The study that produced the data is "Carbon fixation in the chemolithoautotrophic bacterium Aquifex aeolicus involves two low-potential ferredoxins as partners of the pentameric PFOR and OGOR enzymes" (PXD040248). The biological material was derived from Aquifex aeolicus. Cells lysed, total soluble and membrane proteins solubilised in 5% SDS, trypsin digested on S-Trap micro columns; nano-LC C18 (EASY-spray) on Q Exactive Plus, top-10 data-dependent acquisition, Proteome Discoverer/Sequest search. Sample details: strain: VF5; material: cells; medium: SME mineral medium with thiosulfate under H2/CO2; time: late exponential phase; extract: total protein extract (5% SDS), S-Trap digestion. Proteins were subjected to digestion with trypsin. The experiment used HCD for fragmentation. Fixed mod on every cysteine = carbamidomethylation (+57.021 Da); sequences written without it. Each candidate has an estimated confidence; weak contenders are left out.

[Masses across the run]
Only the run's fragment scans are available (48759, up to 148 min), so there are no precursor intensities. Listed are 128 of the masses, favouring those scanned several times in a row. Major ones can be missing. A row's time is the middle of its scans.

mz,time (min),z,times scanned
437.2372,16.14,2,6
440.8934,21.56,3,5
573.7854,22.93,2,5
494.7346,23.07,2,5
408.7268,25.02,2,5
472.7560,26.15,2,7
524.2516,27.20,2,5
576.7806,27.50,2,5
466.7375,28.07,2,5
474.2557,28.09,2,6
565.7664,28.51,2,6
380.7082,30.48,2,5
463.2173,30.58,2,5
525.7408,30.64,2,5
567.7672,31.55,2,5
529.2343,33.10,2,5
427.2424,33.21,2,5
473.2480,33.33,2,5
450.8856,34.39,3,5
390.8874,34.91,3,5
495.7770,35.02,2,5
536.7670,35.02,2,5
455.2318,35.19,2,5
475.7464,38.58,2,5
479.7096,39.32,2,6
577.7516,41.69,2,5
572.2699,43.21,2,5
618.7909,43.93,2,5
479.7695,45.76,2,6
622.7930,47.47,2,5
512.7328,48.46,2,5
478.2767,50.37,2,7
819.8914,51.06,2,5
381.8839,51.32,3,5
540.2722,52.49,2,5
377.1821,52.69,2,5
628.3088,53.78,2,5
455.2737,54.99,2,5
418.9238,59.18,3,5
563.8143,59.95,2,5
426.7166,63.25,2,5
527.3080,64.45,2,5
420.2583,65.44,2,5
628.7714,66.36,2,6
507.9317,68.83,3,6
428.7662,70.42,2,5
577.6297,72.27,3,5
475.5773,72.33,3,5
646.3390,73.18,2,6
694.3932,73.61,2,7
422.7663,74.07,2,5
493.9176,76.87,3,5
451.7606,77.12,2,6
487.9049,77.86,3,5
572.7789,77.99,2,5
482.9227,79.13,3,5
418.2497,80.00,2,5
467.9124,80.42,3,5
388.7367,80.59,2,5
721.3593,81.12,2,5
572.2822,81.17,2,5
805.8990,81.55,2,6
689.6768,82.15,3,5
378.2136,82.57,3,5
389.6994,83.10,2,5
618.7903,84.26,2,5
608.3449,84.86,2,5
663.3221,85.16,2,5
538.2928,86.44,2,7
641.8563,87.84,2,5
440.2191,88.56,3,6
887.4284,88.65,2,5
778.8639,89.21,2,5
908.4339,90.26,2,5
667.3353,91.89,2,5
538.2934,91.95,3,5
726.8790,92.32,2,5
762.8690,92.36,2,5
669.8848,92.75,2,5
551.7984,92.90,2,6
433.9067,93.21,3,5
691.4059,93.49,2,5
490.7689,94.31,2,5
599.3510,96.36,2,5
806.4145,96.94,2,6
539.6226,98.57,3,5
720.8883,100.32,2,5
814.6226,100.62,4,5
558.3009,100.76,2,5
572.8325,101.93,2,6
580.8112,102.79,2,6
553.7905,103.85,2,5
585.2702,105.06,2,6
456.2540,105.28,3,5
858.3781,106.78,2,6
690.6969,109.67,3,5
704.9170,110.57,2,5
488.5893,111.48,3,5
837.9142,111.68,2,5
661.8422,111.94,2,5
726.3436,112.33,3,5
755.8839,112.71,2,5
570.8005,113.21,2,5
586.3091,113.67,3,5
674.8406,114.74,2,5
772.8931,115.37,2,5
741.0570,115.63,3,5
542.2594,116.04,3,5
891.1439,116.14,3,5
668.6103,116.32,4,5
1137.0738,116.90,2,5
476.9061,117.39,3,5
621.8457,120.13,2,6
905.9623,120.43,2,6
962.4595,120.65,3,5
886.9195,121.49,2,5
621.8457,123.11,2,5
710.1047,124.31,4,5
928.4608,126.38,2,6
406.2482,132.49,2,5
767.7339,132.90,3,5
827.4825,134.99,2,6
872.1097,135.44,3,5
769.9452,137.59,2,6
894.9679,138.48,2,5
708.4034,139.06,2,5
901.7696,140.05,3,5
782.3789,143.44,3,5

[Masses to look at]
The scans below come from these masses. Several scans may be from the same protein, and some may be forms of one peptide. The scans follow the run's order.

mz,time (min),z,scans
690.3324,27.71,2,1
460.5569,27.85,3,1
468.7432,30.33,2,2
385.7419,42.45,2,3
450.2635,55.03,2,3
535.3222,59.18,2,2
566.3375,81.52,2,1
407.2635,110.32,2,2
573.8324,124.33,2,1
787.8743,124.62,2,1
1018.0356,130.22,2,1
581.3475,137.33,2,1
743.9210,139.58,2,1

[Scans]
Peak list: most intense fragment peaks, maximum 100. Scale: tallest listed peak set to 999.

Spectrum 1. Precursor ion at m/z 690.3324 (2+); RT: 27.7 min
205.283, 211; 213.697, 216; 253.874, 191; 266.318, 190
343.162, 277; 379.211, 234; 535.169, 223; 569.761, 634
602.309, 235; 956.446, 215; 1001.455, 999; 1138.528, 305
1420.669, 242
Fragment matches: y8 = 1001.46, y9 +H = 1138.53, y9^2+ = 569.76, b3 +IQH = 379.21
Best match: IQHPENDEEIR
Est. probability: 60%
Other contenders: something unlisted 40%

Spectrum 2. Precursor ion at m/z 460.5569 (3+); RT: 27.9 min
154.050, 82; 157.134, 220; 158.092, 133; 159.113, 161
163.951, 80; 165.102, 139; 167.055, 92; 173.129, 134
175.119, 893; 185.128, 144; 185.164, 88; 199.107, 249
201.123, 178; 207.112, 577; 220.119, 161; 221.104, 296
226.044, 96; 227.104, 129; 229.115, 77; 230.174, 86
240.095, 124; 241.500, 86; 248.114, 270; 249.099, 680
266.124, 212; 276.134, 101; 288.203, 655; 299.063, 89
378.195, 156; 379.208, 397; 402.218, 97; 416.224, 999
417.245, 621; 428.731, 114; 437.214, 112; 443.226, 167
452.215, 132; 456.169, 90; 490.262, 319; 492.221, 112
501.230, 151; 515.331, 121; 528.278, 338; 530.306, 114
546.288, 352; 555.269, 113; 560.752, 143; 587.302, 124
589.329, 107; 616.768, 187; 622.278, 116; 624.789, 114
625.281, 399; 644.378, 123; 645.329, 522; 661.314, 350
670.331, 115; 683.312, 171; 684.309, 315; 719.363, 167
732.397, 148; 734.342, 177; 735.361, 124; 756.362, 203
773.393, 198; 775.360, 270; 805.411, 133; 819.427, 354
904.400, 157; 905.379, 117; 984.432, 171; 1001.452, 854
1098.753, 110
Fragment matches: y1 +R = 175.12, y2 +I = 288.20, y3 +E = 417.25, y4 +E = 546.29, y5 +D = 661.31, y6 +N = 775.36, y7 +E = 904.40, y8 +P = 1001.45, y8^2+ = 501.23, b3 +IQH = 379.21, y1-NH3 = 158.09, y4-H2O = 528.28, y8-NH3 = 984.43, y8-H2O^2+ = 492.22, y9-H2O^2+ = 560.75, y10-H2O^2+ = 624.79, y10-NH3^2+ = 625.28, int PEND = 456.17
Best match: IQHPENDEEIR
Est. probability: 99%

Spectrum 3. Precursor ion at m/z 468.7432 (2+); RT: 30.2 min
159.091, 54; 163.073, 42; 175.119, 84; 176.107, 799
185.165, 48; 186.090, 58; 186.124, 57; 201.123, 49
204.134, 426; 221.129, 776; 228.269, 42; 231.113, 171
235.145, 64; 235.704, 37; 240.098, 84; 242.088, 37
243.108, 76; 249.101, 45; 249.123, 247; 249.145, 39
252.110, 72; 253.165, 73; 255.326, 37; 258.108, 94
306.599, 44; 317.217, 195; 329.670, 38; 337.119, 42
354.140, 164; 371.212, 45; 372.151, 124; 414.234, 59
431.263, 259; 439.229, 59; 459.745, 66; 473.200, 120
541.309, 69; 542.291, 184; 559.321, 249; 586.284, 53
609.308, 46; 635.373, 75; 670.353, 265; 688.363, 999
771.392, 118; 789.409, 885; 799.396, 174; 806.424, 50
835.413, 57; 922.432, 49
Fragment matches: y2 +GK = 204.13, y3 +I = 317.22, y4 +N = 431.26, y5 +Q = 559.32, y6 +E = 688.36, y7 +T = 789.41, b2 +FT = 249.12, y2-H2O = 186.12, y4-NH3 = 414.23, y5-NH3 = 542.29, y6-H2O = 670.35, y7-H2O = 771.39, b2-H2O = 231.11, a2 = 221.13, int EQ-H2O = 240.10, int QN = 243.11, int EQ = 258.11, int EQN-H2O = 354.14, int EQN = 372.15, int TEQN = 473.20
Best match: FTEQNIGK
Est. probability: 99%

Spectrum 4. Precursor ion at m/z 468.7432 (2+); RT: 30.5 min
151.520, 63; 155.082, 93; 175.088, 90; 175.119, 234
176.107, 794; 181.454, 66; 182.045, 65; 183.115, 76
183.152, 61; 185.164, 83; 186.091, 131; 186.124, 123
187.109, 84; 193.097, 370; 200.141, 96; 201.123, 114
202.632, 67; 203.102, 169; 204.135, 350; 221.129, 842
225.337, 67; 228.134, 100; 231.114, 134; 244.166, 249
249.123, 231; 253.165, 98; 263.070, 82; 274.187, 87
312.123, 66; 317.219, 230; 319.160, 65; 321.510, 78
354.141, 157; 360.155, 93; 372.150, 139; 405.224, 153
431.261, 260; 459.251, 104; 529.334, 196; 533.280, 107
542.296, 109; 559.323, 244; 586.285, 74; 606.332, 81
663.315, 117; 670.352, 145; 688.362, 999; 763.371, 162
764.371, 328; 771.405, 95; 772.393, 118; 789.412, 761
The same precursor as scan 3 and at about the same time. Recurring here: scan 3's b2, y2, y3, y4, y5, y6 and y7.
Fragment matches: y2 +GK = 204.14, y3 +I = 317.22, y4 +N = 431.26, y5 +Q = 559.32, y6 +E = 688.36, y7 +T = 789.41, b2 +FT = 249.12, y2-H2O = 186.12, y2-NH3 = 187.11, y5-NH3 = 542.30, y6-H2O = 670.35, y7-H2O = 771.41, y7-NH3 = 772.39, b2-H2O = 231.11, b3-H2O = 360.16, a2 = 221.13, int NI-CO = 200.14, int NI = 228.13, int EQN-H2O = 354.14, int EQN = 372.15
Best match: FTEQNIGK
Est. probability: 99%

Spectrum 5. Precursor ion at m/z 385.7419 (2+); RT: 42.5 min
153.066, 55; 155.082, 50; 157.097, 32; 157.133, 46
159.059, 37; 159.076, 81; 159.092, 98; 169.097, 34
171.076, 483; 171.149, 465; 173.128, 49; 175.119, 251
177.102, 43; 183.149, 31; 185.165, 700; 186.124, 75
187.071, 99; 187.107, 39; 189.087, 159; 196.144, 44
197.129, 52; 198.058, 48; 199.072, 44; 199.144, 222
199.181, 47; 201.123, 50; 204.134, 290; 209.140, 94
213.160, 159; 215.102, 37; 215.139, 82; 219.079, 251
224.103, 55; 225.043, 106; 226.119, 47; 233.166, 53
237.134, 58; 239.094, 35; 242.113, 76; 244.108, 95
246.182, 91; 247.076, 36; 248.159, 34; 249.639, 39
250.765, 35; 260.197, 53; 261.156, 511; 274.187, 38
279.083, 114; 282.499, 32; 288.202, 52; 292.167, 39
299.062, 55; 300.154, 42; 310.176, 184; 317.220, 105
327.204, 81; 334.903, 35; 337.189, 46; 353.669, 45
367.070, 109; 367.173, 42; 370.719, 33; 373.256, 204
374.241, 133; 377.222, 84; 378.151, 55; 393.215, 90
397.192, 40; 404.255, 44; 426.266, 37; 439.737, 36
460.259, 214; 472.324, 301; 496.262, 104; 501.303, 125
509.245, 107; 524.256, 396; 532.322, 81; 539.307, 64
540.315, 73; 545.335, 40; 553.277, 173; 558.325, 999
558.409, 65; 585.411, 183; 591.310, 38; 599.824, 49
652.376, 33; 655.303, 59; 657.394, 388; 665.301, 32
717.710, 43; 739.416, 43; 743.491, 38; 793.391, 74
Fragment matches: y2 +GK = 204.13, y3 +L = 317.22, y4 +S = 404.26, y5 +P = 501.30, y6 +G = 558.33, y7 +V = 657.39, b2 +IV = 213.16, y2-H2O = 186.12, y2-NH3 = 187.11, y6-H2O = 540.32, a2 = 185.17, int GPS-H2O = 224.10, int GPS = 242.11
Best match: IVGPSLGK
Est. probability: 99%
Another precursor seems to contribute: GEIVVVR [z=2] - y1 = 175.12, b2 = 187.07, y2 = 274.19, b3 = 300.15, y3 = 373.26, y4 = 472.32, y5 = 585.41

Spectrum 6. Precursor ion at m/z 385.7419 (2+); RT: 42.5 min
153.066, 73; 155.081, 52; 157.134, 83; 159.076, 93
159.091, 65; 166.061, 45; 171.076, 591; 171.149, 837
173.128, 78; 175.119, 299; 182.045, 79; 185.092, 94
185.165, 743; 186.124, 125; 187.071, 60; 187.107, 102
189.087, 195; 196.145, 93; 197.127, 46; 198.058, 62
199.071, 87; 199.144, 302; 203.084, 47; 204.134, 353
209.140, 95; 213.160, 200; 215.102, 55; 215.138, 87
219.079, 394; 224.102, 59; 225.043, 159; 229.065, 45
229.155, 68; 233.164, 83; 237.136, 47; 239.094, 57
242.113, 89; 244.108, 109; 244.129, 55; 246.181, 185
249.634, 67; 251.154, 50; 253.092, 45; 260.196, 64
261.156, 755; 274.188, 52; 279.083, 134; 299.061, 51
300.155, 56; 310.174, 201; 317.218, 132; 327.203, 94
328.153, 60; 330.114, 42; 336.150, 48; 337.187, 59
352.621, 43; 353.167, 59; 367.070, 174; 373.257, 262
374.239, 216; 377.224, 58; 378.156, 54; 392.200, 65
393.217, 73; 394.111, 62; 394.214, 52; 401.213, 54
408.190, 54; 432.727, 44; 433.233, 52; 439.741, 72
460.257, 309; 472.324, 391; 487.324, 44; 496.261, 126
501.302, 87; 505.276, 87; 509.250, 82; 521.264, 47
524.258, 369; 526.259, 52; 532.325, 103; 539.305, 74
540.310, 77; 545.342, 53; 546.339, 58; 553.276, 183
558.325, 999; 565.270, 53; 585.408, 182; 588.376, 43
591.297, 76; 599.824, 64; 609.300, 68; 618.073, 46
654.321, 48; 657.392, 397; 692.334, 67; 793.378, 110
The same precursor as scan 5 and at about the same time. The peaks in common include scan 5's b2, y2, y3, y5, y6 and y7.
Fragment matches: y2 +GK = 204.13, y3 +L = 317.22, y5 +PS = 501.30, y5^2+ = 251.15, y6 +G = 558.33, y7 +V = 657.39, b2 +IV = 213.16, y2-H2O = 186.12, y2-NH3 = 187.11, y6-H2O = 540.31, a2 = 185.17, parent-NH3^2+ = 377.22, int GPS-H2O = 224.10, int GPS = 242.11
Best match: IVGPSLGK
Est. probability: 98%

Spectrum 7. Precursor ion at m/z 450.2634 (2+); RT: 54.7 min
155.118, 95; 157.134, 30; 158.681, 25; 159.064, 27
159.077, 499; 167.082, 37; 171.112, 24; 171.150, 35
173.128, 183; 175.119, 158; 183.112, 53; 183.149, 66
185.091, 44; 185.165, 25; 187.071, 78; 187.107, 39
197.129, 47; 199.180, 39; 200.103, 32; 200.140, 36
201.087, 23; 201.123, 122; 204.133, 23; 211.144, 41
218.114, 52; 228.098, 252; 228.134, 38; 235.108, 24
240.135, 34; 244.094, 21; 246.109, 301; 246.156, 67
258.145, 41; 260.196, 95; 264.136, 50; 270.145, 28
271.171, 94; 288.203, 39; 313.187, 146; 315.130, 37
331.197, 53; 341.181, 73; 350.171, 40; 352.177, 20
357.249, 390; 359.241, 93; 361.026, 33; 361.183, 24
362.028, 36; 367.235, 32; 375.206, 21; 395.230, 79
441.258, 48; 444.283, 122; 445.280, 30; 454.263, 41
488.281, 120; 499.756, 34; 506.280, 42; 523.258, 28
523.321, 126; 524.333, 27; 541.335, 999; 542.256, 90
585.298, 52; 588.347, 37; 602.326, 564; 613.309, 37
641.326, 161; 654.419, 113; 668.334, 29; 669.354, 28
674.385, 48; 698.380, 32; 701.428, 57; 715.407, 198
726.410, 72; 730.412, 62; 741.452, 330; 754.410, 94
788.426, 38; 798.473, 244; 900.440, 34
Fragment matches: y2 +LK = 260.20, y3 +P = 357.25, y4 +S = 444.28, y5 +P = 541.34, y5^2+ = 271.17, y6 +L = 654.42, y7 +S = 741.45, y8 +G = 798.47, b2 +TG = 159.08, b3 +S = 246.11, y5-H2O = 523.32, b3-H2O = 228.10, b4-H2O = 341.18, a3 = 218.11, parent-H2O^2+ = 441.26, int PS-H2O = 167.08, int SL-CO = 173.13, int SL-H2O = 183.11, int LP-CO = 183.15, int PS = 185.09, int SL = 201.12, int LP = 211.14, int GSL-H2O = 240.14, int GSL = 258.15, int LPSP = 395.23
Best match: TGSLPSPLK
Est. probability: 99%
Another precursor seems to contribute: DAINEALR [z=2] - y1 = 175.12, b2 = 187.07, y2 = 288.20, y3 = 359.24, y4 = 488.28, y5 = 602.33, y6 = 715.41

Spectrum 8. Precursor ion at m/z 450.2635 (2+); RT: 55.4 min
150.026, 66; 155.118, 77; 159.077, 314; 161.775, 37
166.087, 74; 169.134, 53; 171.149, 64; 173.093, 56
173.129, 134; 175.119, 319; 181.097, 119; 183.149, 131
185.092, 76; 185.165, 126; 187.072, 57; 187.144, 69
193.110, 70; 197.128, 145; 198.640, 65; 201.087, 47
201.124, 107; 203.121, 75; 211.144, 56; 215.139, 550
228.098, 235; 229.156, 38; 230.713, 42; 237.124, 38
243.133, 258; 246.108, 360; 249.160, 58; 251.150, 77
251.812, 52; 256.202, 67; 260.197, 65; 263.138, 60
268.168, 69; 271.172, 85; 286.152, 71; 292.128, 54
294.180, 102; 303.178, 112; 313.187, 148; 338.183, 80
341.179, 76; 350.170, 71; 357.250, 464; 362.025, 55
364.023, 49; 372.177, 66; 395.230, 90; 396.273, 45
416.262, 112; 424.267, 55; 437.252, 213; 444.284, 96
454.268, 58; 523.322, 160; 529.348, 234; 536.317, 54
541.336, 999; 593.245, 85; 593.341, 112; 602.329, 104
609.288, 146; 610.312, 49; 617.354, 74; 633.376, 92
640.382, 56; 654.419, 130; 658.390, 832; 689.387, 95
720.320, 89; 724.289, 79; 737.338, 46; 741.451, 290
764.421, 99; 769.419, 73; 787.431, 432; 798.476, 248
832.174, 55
The same precursor as scan 7. Shared peaks include scan 7's y2, y3, y4, y5, y5^2+, y6, y7 and y8.
Fragment matches: y2 +LK = 260.20, y3 +P = 357.25, y4 +S = 444.28, y5 +P = 541.34, y5^2+ = 271.17, y6 +L = 654.42, y7 +S = 741.45, y8 +G = 798.48, b2 +TG = 159.08, b3 +S = 246.11, y5-H2O = 523.32, b3-H2O = 228.10, b4-H2O = 341.18, int LPSP = 395.23
Best match: TGSLPSPLK
Est. probability: 99%

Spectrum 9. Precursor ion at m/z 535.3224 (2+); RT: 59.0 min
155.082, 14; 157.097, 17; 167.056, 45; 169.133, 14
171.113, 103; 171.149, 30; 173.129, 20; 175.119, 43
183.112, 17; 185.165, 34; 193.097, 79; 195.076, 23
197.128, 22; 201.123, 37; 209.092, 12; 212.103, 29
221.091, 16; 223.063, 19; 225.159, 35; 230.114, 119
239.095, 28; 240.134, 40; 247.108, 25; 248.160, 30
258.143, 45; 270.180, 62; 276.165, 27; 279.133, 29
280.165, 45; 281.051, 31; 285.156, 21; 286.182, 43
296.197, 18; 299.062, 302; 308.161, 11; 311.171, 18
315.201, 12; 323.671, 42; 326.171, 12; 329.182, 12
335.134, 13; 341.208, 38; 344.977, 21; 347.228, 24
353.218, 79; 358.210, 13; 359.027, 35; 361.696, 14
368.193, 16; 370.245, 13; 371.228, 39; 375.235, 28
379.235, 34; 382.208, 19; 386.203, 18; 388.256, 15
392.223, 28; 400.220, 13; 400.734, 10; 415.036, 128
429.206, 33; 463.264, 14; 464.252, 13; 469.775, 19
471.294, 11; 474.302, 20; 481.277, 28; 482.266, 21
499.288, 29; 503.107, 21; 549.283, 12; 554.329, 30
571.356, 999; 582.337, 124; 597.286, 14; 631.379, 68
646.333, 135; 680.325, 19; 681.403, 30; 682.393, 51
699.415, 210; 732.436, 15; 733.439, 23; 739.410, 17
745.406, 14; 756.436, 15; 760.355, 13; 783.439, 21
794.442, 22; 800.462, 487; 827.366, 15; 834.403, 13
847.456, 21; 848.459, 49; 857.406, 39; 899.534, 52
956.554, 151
Fragment matches: y1 +R = 175.12, y2 +T = 276.17, y3 +V = 375.24, y4 +V = 474.30, y5 +P = 571.36, y5^2+ = 286.18, y6 +Q = 699.42, y7 +T = 800.46, y7^2+ = 400.73, y8 +V = 899.53, y9 +G = 956.55, b2 +LG = 171.11, b3 +V = 270.18, b4 +T = 371.23, b5 +Q = 499.29, y3-NH3 = 358.21, y5-NH3 = 554.33, y6-H2O = 681.40, y6-NH3 = 682.39, y6-H2O^2+ = 341.21, y7-NH3 = 783.44, y7-NH3^2+ = 392.22, y9-H2O^2+ = 469.78, b4-H2O = 353.22, b5-H2O = 481.28, b5-NH3 = 482.27, a5 = 471.29, int GV = 157.10, int PV-CO = 169.13, int VT-CO = 173.13, int VT-H2O = 183.11, int PV = 197.13, int VT = 201.12, int TQ-H2O = 212.10, int TQ = 230.11, int GVT-H2O = 240.13, int GVT = 258.14, int PVV = 296.20, int VTQ-H2O = 311.17, int VTQ = 329.18, int GVTQ = 386.20
Best match: LGVTQPVVTR
Est. probability: 99%

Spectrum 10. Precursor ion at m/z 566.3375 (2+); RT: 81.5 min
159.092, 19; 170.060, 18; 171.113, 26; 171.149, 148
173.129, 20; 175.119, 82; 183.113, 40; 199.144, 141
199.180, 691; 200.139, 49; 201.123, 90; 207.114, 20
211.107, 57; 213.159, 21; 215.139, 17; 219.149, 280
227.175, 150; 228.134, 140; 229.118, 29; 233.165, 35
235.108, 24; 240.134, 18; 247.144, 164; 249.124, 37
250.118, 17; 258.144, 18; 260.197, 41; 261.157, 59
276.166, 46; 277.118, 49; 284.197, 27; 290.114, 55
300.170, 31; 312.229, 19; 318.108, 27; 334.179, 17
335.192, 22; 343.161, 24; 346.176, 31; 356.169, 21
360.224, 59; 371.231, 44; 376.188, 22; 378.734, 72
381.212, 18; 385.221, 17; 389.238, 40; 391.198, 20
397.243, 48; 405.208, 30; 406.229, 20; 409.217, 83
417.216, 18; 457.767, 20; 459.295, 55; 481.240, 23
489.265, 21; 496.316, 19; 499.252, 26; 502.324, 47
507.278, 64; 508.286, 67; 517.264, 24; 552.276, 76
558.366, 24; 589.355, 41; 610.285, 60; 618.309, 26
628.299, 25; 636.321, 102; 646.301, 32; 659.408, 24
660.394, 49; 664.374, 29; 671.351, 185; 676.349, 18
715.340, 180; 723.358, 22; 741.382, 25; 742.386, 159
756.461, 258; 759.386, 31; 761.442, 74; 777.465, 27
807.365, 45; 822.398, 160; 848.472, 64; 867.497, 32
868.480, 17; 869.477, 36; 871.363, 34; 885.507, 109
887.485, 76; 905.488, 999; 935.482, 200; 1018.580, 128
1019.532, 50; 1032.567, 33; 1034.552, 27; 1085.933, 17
Fragment matches: y2 +LK = 260.20, y3 +E = 389.24, y4 +L = 502.32, y5 +S = 589.36, y6 +A = 660.39, y7 +T = 761.44, y8 +S = 848.47, y9 +G = 905.49, y10 +I = 1018.58, b2 +II = 227.18, b3 +G = 284.20, b4 +S = 371.23, y9-H2O = 887.49, a2 = 199.18, int IGS-H2O = 240.13, int IGS = 258.14
Best match: IIGSTASLELK
Est. probability: 99%
Another precursor seems to contribute: VVLWETATSK [z=2] - b2 = 199.14, b3 = 312.23, y3 = 335.19, y4 = 406.23, y5 = 507.28, y6 = 636.32, y7 = 822.40, y8 = 935.48, y9 = 1034.55

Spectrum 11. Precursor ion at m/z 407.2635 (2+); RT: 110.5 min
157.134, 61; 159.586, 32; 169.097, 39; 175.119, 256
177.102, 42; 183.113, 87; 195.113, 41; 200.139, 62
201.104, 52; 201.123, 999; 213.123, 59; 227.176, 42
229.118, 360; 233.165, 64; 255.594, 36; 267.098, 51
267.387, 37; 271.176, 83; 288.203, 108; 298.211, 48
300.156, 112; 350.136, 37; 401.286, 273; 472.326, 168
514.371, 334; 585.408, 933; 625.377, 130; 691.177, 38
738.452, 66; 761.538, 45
Fragment matches: y1 +R = 175.12, y2 +L = 288.20, y3 +I = 401.29, y4 +L = 514.37, y5 +A = 585.41, b2 +DL = 229.12, b3 +A = 300.16, y2-NH3 = 271.18, a2 = 201.12, int LI = 227.18, int LAL = 298.21
Best match: DLALILR
Est. probability: 99%

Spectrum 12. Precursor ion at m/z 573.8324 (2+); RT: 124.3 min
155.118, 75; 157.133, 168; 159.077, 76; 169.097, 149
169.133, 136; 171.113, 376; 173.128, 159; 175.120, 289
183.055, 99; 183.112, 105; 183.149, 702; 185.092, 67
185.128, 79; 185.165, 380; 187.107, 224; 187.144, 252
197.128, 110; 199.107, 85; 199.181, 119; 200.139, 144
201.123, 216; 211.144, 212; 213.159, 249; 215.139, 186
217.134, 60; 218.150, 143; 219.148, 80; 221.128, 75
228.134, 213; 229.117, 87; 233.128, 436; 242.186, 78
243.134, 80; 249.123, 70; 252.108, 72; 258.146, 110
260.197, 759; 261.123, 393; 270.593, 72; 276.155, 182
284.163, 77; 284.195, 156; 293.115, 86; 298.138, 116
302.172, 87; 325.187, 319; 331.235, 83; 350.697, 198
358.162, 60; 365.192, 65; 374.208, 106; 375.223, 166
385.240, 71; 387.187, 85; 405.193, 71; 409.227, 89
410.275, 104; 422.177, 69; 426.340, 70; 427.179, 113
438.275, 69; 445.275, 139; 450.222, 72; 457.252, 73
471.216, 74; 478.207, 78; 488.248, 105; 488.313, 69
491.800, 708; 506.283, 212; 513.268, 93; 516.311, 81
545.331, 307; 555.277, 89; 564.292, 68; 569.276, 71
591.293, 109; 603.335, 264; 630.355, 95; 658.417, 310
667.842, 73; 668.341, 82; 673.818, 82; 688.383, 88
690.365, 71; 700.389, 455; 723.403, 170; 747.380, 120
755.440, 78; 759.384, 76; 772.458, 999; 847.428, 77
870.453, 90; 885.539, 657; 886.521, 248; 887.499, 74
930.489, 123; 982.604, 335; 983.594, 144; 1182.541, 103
Fragment matches: y2 +LK = 260.20, y3 +D = 375.22, y4 +L = 488.31, y5 +G = 545.33, y6 +L = 658.42, y7 +N = 772.46, y8 +I = 885.54, y9 +P = 982.60, y9^2+ = 491.80, b2 +YP = 261.12, b3 +I = 374.21, b4 +N = 488.25, y2-H2O = 242.19, y7-NH3 = 755.44, b4-NH3 = 471.22, a2 = 233.13, int LGL = 284.20, int PIN = 325.19, int PINL = 438.28
Best match: YPINLGLDLK isolated at M+1
Est. probability: 99%

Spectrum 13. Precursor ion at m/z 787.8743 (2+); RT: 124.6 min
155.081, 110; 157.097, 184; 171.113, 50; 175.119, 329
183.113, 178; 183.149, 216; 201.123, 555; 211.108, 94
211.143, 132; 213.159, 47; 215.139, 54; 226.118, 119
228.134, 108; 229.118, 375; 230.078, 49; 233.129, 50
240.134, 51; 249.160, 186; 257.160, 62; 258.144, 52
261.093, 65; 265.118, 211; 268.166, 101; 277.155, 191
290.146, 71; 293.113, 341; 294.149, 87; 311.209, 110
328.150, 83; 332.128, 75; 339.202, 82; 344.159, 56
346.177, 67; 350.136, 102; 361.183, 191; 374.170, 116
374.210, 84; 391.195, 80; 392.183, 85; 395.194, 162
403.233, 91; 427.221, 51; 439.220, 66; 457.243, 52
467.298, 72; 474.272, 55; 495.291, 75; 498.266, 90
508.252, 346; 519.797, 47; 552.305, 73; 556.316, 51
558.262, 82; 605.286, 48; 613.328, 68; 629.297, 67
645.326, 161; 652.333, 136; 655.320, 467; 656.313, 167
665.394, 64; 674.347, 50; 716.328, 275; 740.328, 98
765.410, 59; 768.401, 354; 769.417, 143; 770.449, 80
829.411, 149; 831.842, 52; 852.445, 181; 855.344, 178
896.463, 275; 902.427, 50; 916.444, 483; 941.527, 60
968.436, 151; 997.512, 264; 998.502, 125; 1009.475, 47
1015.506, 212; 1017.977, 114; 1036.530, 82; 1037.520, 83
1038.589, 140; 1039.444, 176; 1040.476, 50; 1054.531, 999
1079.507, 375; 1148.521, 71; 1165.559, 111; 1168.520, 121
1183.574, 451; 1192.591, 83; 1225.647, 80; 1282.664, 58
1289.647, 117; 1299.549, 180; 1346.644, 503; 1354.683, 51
Fragment matches: y1 +R = 175.12, y2 +D = 290.15, y3 +A = 361.18, y4 +F = 508.25, y5 +F = 655.32, y6 +L = 768.40, y7 +Q = 896.46, y8 +T = 997.51, y9 +G = 1054.53, y10 +E = 1183.57, y11 +Y = 1346.64, b2 +EV = 229.12, b3 +Y = 392.18, y3-NH3 = 344.16, y9-H2O = 1036.53, y10-H2O = 1165.56, b2-H2O = 211.11, b3-H2O = 374.17, b8-H2O = 902.43, a2 = 201.12, int YEG = 350.14
Best match: EVYEGTQLFFADR
Est. probability: 99%
Another precursor seems to contribute: GVAGPLYSISAYTM(ox)K [z=2] - b2 = 157.10, b3 = 228.13, y2 = 294.15, y3 = 395.19, b6 = 495.29, y4 = 558.26, y5 = 629.30, y6 = 716.33, y7 = 829.41, y8 = 916.44, y9 = 1079.51, y10 = 1192.59, y11 = 1289.65

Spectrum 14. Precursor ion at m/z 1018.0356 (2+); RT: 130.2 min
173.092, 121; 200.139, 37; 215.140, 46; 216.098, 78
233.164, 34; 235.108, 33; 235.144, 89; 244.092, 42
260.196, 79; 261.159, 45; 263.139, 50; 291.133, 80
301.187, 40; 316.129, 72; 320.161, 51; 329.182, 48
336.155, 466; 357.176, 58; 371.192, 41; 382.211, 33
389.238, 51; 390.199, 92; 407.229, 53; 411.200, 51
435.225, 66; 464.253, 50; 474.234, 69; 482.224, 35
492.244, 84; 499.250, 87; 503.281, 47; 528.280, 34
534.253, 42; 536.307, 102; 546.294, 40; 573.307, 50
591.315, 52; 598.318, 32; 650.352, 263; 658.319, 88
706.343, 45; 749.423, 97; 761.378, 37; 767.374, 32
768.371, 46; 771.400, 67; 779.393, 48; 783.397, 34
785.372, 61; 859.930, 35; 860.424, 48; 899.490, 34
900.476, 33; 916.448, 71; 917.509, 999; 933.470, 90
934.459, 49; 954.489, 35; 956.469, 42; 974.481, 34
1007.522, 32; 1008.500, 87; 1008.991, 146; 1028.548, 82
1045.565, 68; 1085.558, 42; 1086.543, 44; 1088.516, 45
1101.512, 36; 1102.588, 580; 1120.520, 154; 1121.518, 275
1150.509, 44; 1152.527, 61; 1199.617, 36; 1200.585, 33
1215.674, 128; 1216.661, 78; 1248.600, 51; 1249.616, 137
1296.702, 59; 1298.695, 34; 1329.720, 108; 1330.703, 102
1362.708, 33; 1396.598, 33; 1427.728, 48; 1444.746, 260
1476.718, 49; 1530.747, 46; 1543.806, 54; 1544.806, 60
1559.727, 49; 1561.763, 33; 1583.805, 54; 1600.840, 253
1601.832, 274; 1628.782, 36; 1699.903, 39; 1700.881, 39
Fragment matches: y2 +LK = 260.20, y3 +E = 389.24, y4 +F = 536.31, y5 +N = 650.35, y6 +V = 749.42, y8 +PA = 917.51, y9 +Q = 1045.57, y10 +G = 1102.59, y11 +L = 1215.67, y12 +N = 1329.72, y13 +D = 1444.75, y14 +V = 1543.81, y15 +G = 1600.84, y16 +V = 1699.90, b2 +TA = 173.09, b3 +Y = 336.16, b4 +V = 435.23, b5 +G = 492.24, b6 +V = 591.32, b7 +D = 706.34, b9 +NL = 933.47, y8-H2O = 899.49, y8-NH3 = 900.48, y9-NH3 = 1028.55, y10-NH3 = 1085.56, y13-NH3 = 1427.73, y15-NH3 = 1583.81, b5-H2O = 474.23, b6-H2O = 573.31, b9-NH3 = 916.45, b11-NH3 = 1101.51, a4 = 407.23, a5 = 464.25, int AY = 235.11, int YV-CO = 235.14, int YV = 263.14, int YVG = 320.16, int VGVD = 371.19, int PAVN = 382.21, int PAVNFE = 658.32, y14 13C = 1544.81, y15 13C = 1601.83
Best match: TAYVGVDNLGQPAVNFELK
Est. probability: 90%

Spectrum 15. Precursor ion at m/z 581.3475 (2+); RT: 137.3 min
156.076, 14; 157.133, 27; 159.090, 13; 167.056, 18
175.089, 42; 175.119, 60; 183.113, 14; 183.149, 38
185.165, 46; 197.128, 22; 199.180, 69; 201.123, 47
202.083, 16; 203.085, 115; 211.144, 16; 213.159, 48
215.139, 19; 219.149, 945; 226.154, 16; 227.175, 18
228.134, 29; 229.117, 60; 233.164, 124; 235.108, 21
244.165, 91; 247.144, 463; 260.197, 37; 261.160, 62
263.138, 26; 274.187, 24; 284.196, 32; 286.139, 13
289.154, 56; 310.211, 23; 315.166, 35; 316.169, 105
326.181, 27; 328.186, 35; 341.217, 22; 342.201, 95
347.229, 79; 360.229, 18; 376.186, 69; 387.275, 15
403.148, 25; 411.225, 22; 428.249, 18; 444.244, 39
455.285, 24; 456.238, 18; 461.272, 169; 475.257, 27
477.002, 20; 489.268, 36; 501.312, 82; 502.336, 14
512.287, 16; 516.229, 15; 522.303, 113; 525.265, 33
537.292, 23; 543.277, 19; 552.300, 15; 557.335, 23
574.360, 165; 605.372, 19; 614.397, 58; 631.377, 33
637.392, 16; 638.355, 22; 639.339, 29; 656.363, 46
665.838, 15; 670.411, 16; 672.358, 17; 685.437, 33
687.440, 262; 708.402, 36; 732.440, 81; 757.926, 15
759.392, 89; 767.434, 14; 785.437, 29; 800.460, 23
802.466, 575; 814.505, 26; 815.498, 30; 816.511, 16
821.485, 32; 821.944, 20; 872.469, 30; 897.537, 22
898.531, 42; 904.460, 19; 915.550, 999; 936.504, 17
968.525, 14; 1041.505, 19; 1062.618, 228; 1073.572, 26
Fragment matches: y2 +LK = 260.20, y3 +S = 347.23, y4 +N = 461.27, y5 +L = 574.36, y6 +L = 687.44, y7 +D = 802.47, y8 +L = 915.55, y9 +F = 1062.62, b2 +VF = 247.14, b3 +L = 360.23, b4 +D = 475.26, y4-NH3 = 444.24, y5-NH3 = 557.34, y6-NH3 = 670.41, y7-NH3 = 785.44, y8-H2O = 897.54, y8-NH3 = 898.53, a2 = 219.15, int SL-H2O = 183.11, int LL-CO = 199.18, int SL = 201.12, int NS = 202.08, int LL = 227.18, int LN = 228.13, int LD = 229.12, int FL-CO = 233.16, int FL = 261.16, int LNS = 315.17, int LLN = 341.22, int LDL = 342.20, int FLD = 376.19, int LLNS = 428.25, int LDLL = 455.29, int FLDL = 489.27
Best match: VFLDLLNSLK
Est. probability: 99%
Another precursor seems to contribute: VLAIQGTFDDALNIVR [z=3] - y1 = 175.12, b2 = 213.16, y2 = 274.19, b3 = 284.20, y4 = 501.31, y5 = 614.40, y6 = 685.44, y7 = 800.46

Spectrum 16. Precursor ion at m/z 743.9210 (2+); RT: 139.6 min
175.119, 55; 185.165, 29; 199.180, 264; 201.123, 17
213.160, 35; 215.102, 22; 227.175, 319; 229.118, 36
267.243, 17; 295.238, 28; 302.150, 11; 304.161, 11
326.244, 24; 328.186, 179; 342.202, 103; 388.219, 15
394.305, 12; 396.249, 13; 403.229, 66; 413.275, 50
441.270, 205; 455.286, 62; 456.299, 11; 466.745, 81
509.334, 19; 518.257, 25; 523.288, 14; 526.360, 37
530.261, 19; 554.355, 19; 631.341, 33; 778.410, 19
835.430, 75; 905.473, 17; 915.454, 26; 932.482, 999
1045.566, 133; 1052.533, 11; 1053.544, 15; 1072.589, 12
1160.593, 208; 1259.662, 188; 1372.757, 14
Fragment matches: y1 +R = 175.12, y2 +E = 304.16, y3 +V = 403.23, y4 +D = 518.26, y5 +L = 631.34, y6 +F = 778.41, y7 +G = 835.43, y8 +P = 932.48, y8^2+ = 466.75, y9 +L = 1045.57, y9^2+ = 523.29, y10 +D = 1160.59, y11 +V = 1259.66, y12 +L = 1372.76, b2 +IL = 227.18, b3 +V = 326.24, b4 +D = 441.27, b5 +L = 554.36, y8-NH3 = 915.45, a2 = 199.18, a4 = 413.28, a5 = 526.36, int LV-CO = 185.17, int DL-CO = 201.12, int LV = 213.16, int VD = 215.10, int DL = 229.12, int PGF = 302.15, int LVD = 328.19, int PGFLD = 530.26
Best match: ILVDLPGFLDVER isolated at M+1
Est. probability: 99%

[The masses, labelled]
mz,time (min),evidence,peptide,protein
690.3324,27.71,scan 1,IQHPENDEEIR (uncertain),"aq_1187, if the peptide is right"
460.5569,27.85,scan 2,IQHPENDEEIR,aq_1187
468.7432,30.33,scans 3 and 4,FTEQNIGK,secD
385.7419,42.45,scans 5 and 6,IVGPSLGK,secD
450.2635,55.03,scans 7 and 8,TGSLPSPLK,secD
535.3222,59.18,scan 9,LGVTQPVVTR,secD
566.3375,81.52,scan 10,IIGSTASLELK,secD
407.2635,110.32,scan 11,DLALILR,secD
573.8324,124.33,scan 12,YPINLGLDLK isolated at M+1,secD
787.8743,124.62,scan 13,EVYEGTQLFFADR,aq_1187
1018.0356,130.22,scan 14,TAYVGVDNLGQPAVNFELK,secD
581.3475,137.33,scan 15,VFLDLLNSLK,secD
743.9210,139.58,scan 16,ILVDLPGFLDVER isolated at M+1,secD

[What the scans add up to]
- Scans 2 and 13: 2 peptides of Uncharacterized protein aq_1187 (aq_1187, O67247). These scans cover residues 131-154 of its 167 residues. Scan 1 may belong here too.
- Scans 3, 4, 5, 6, 7, 8, 9, 10, 11, 12, 14, 15 and 16: 10 peptides of Protein translocase subunit SecD (secD, O67102). These scans cover residues 31-40, 149-158, 164-176, 180-190, 237-255, 265-272, 309-324, 330-337 and 488-497 of its 501 residues.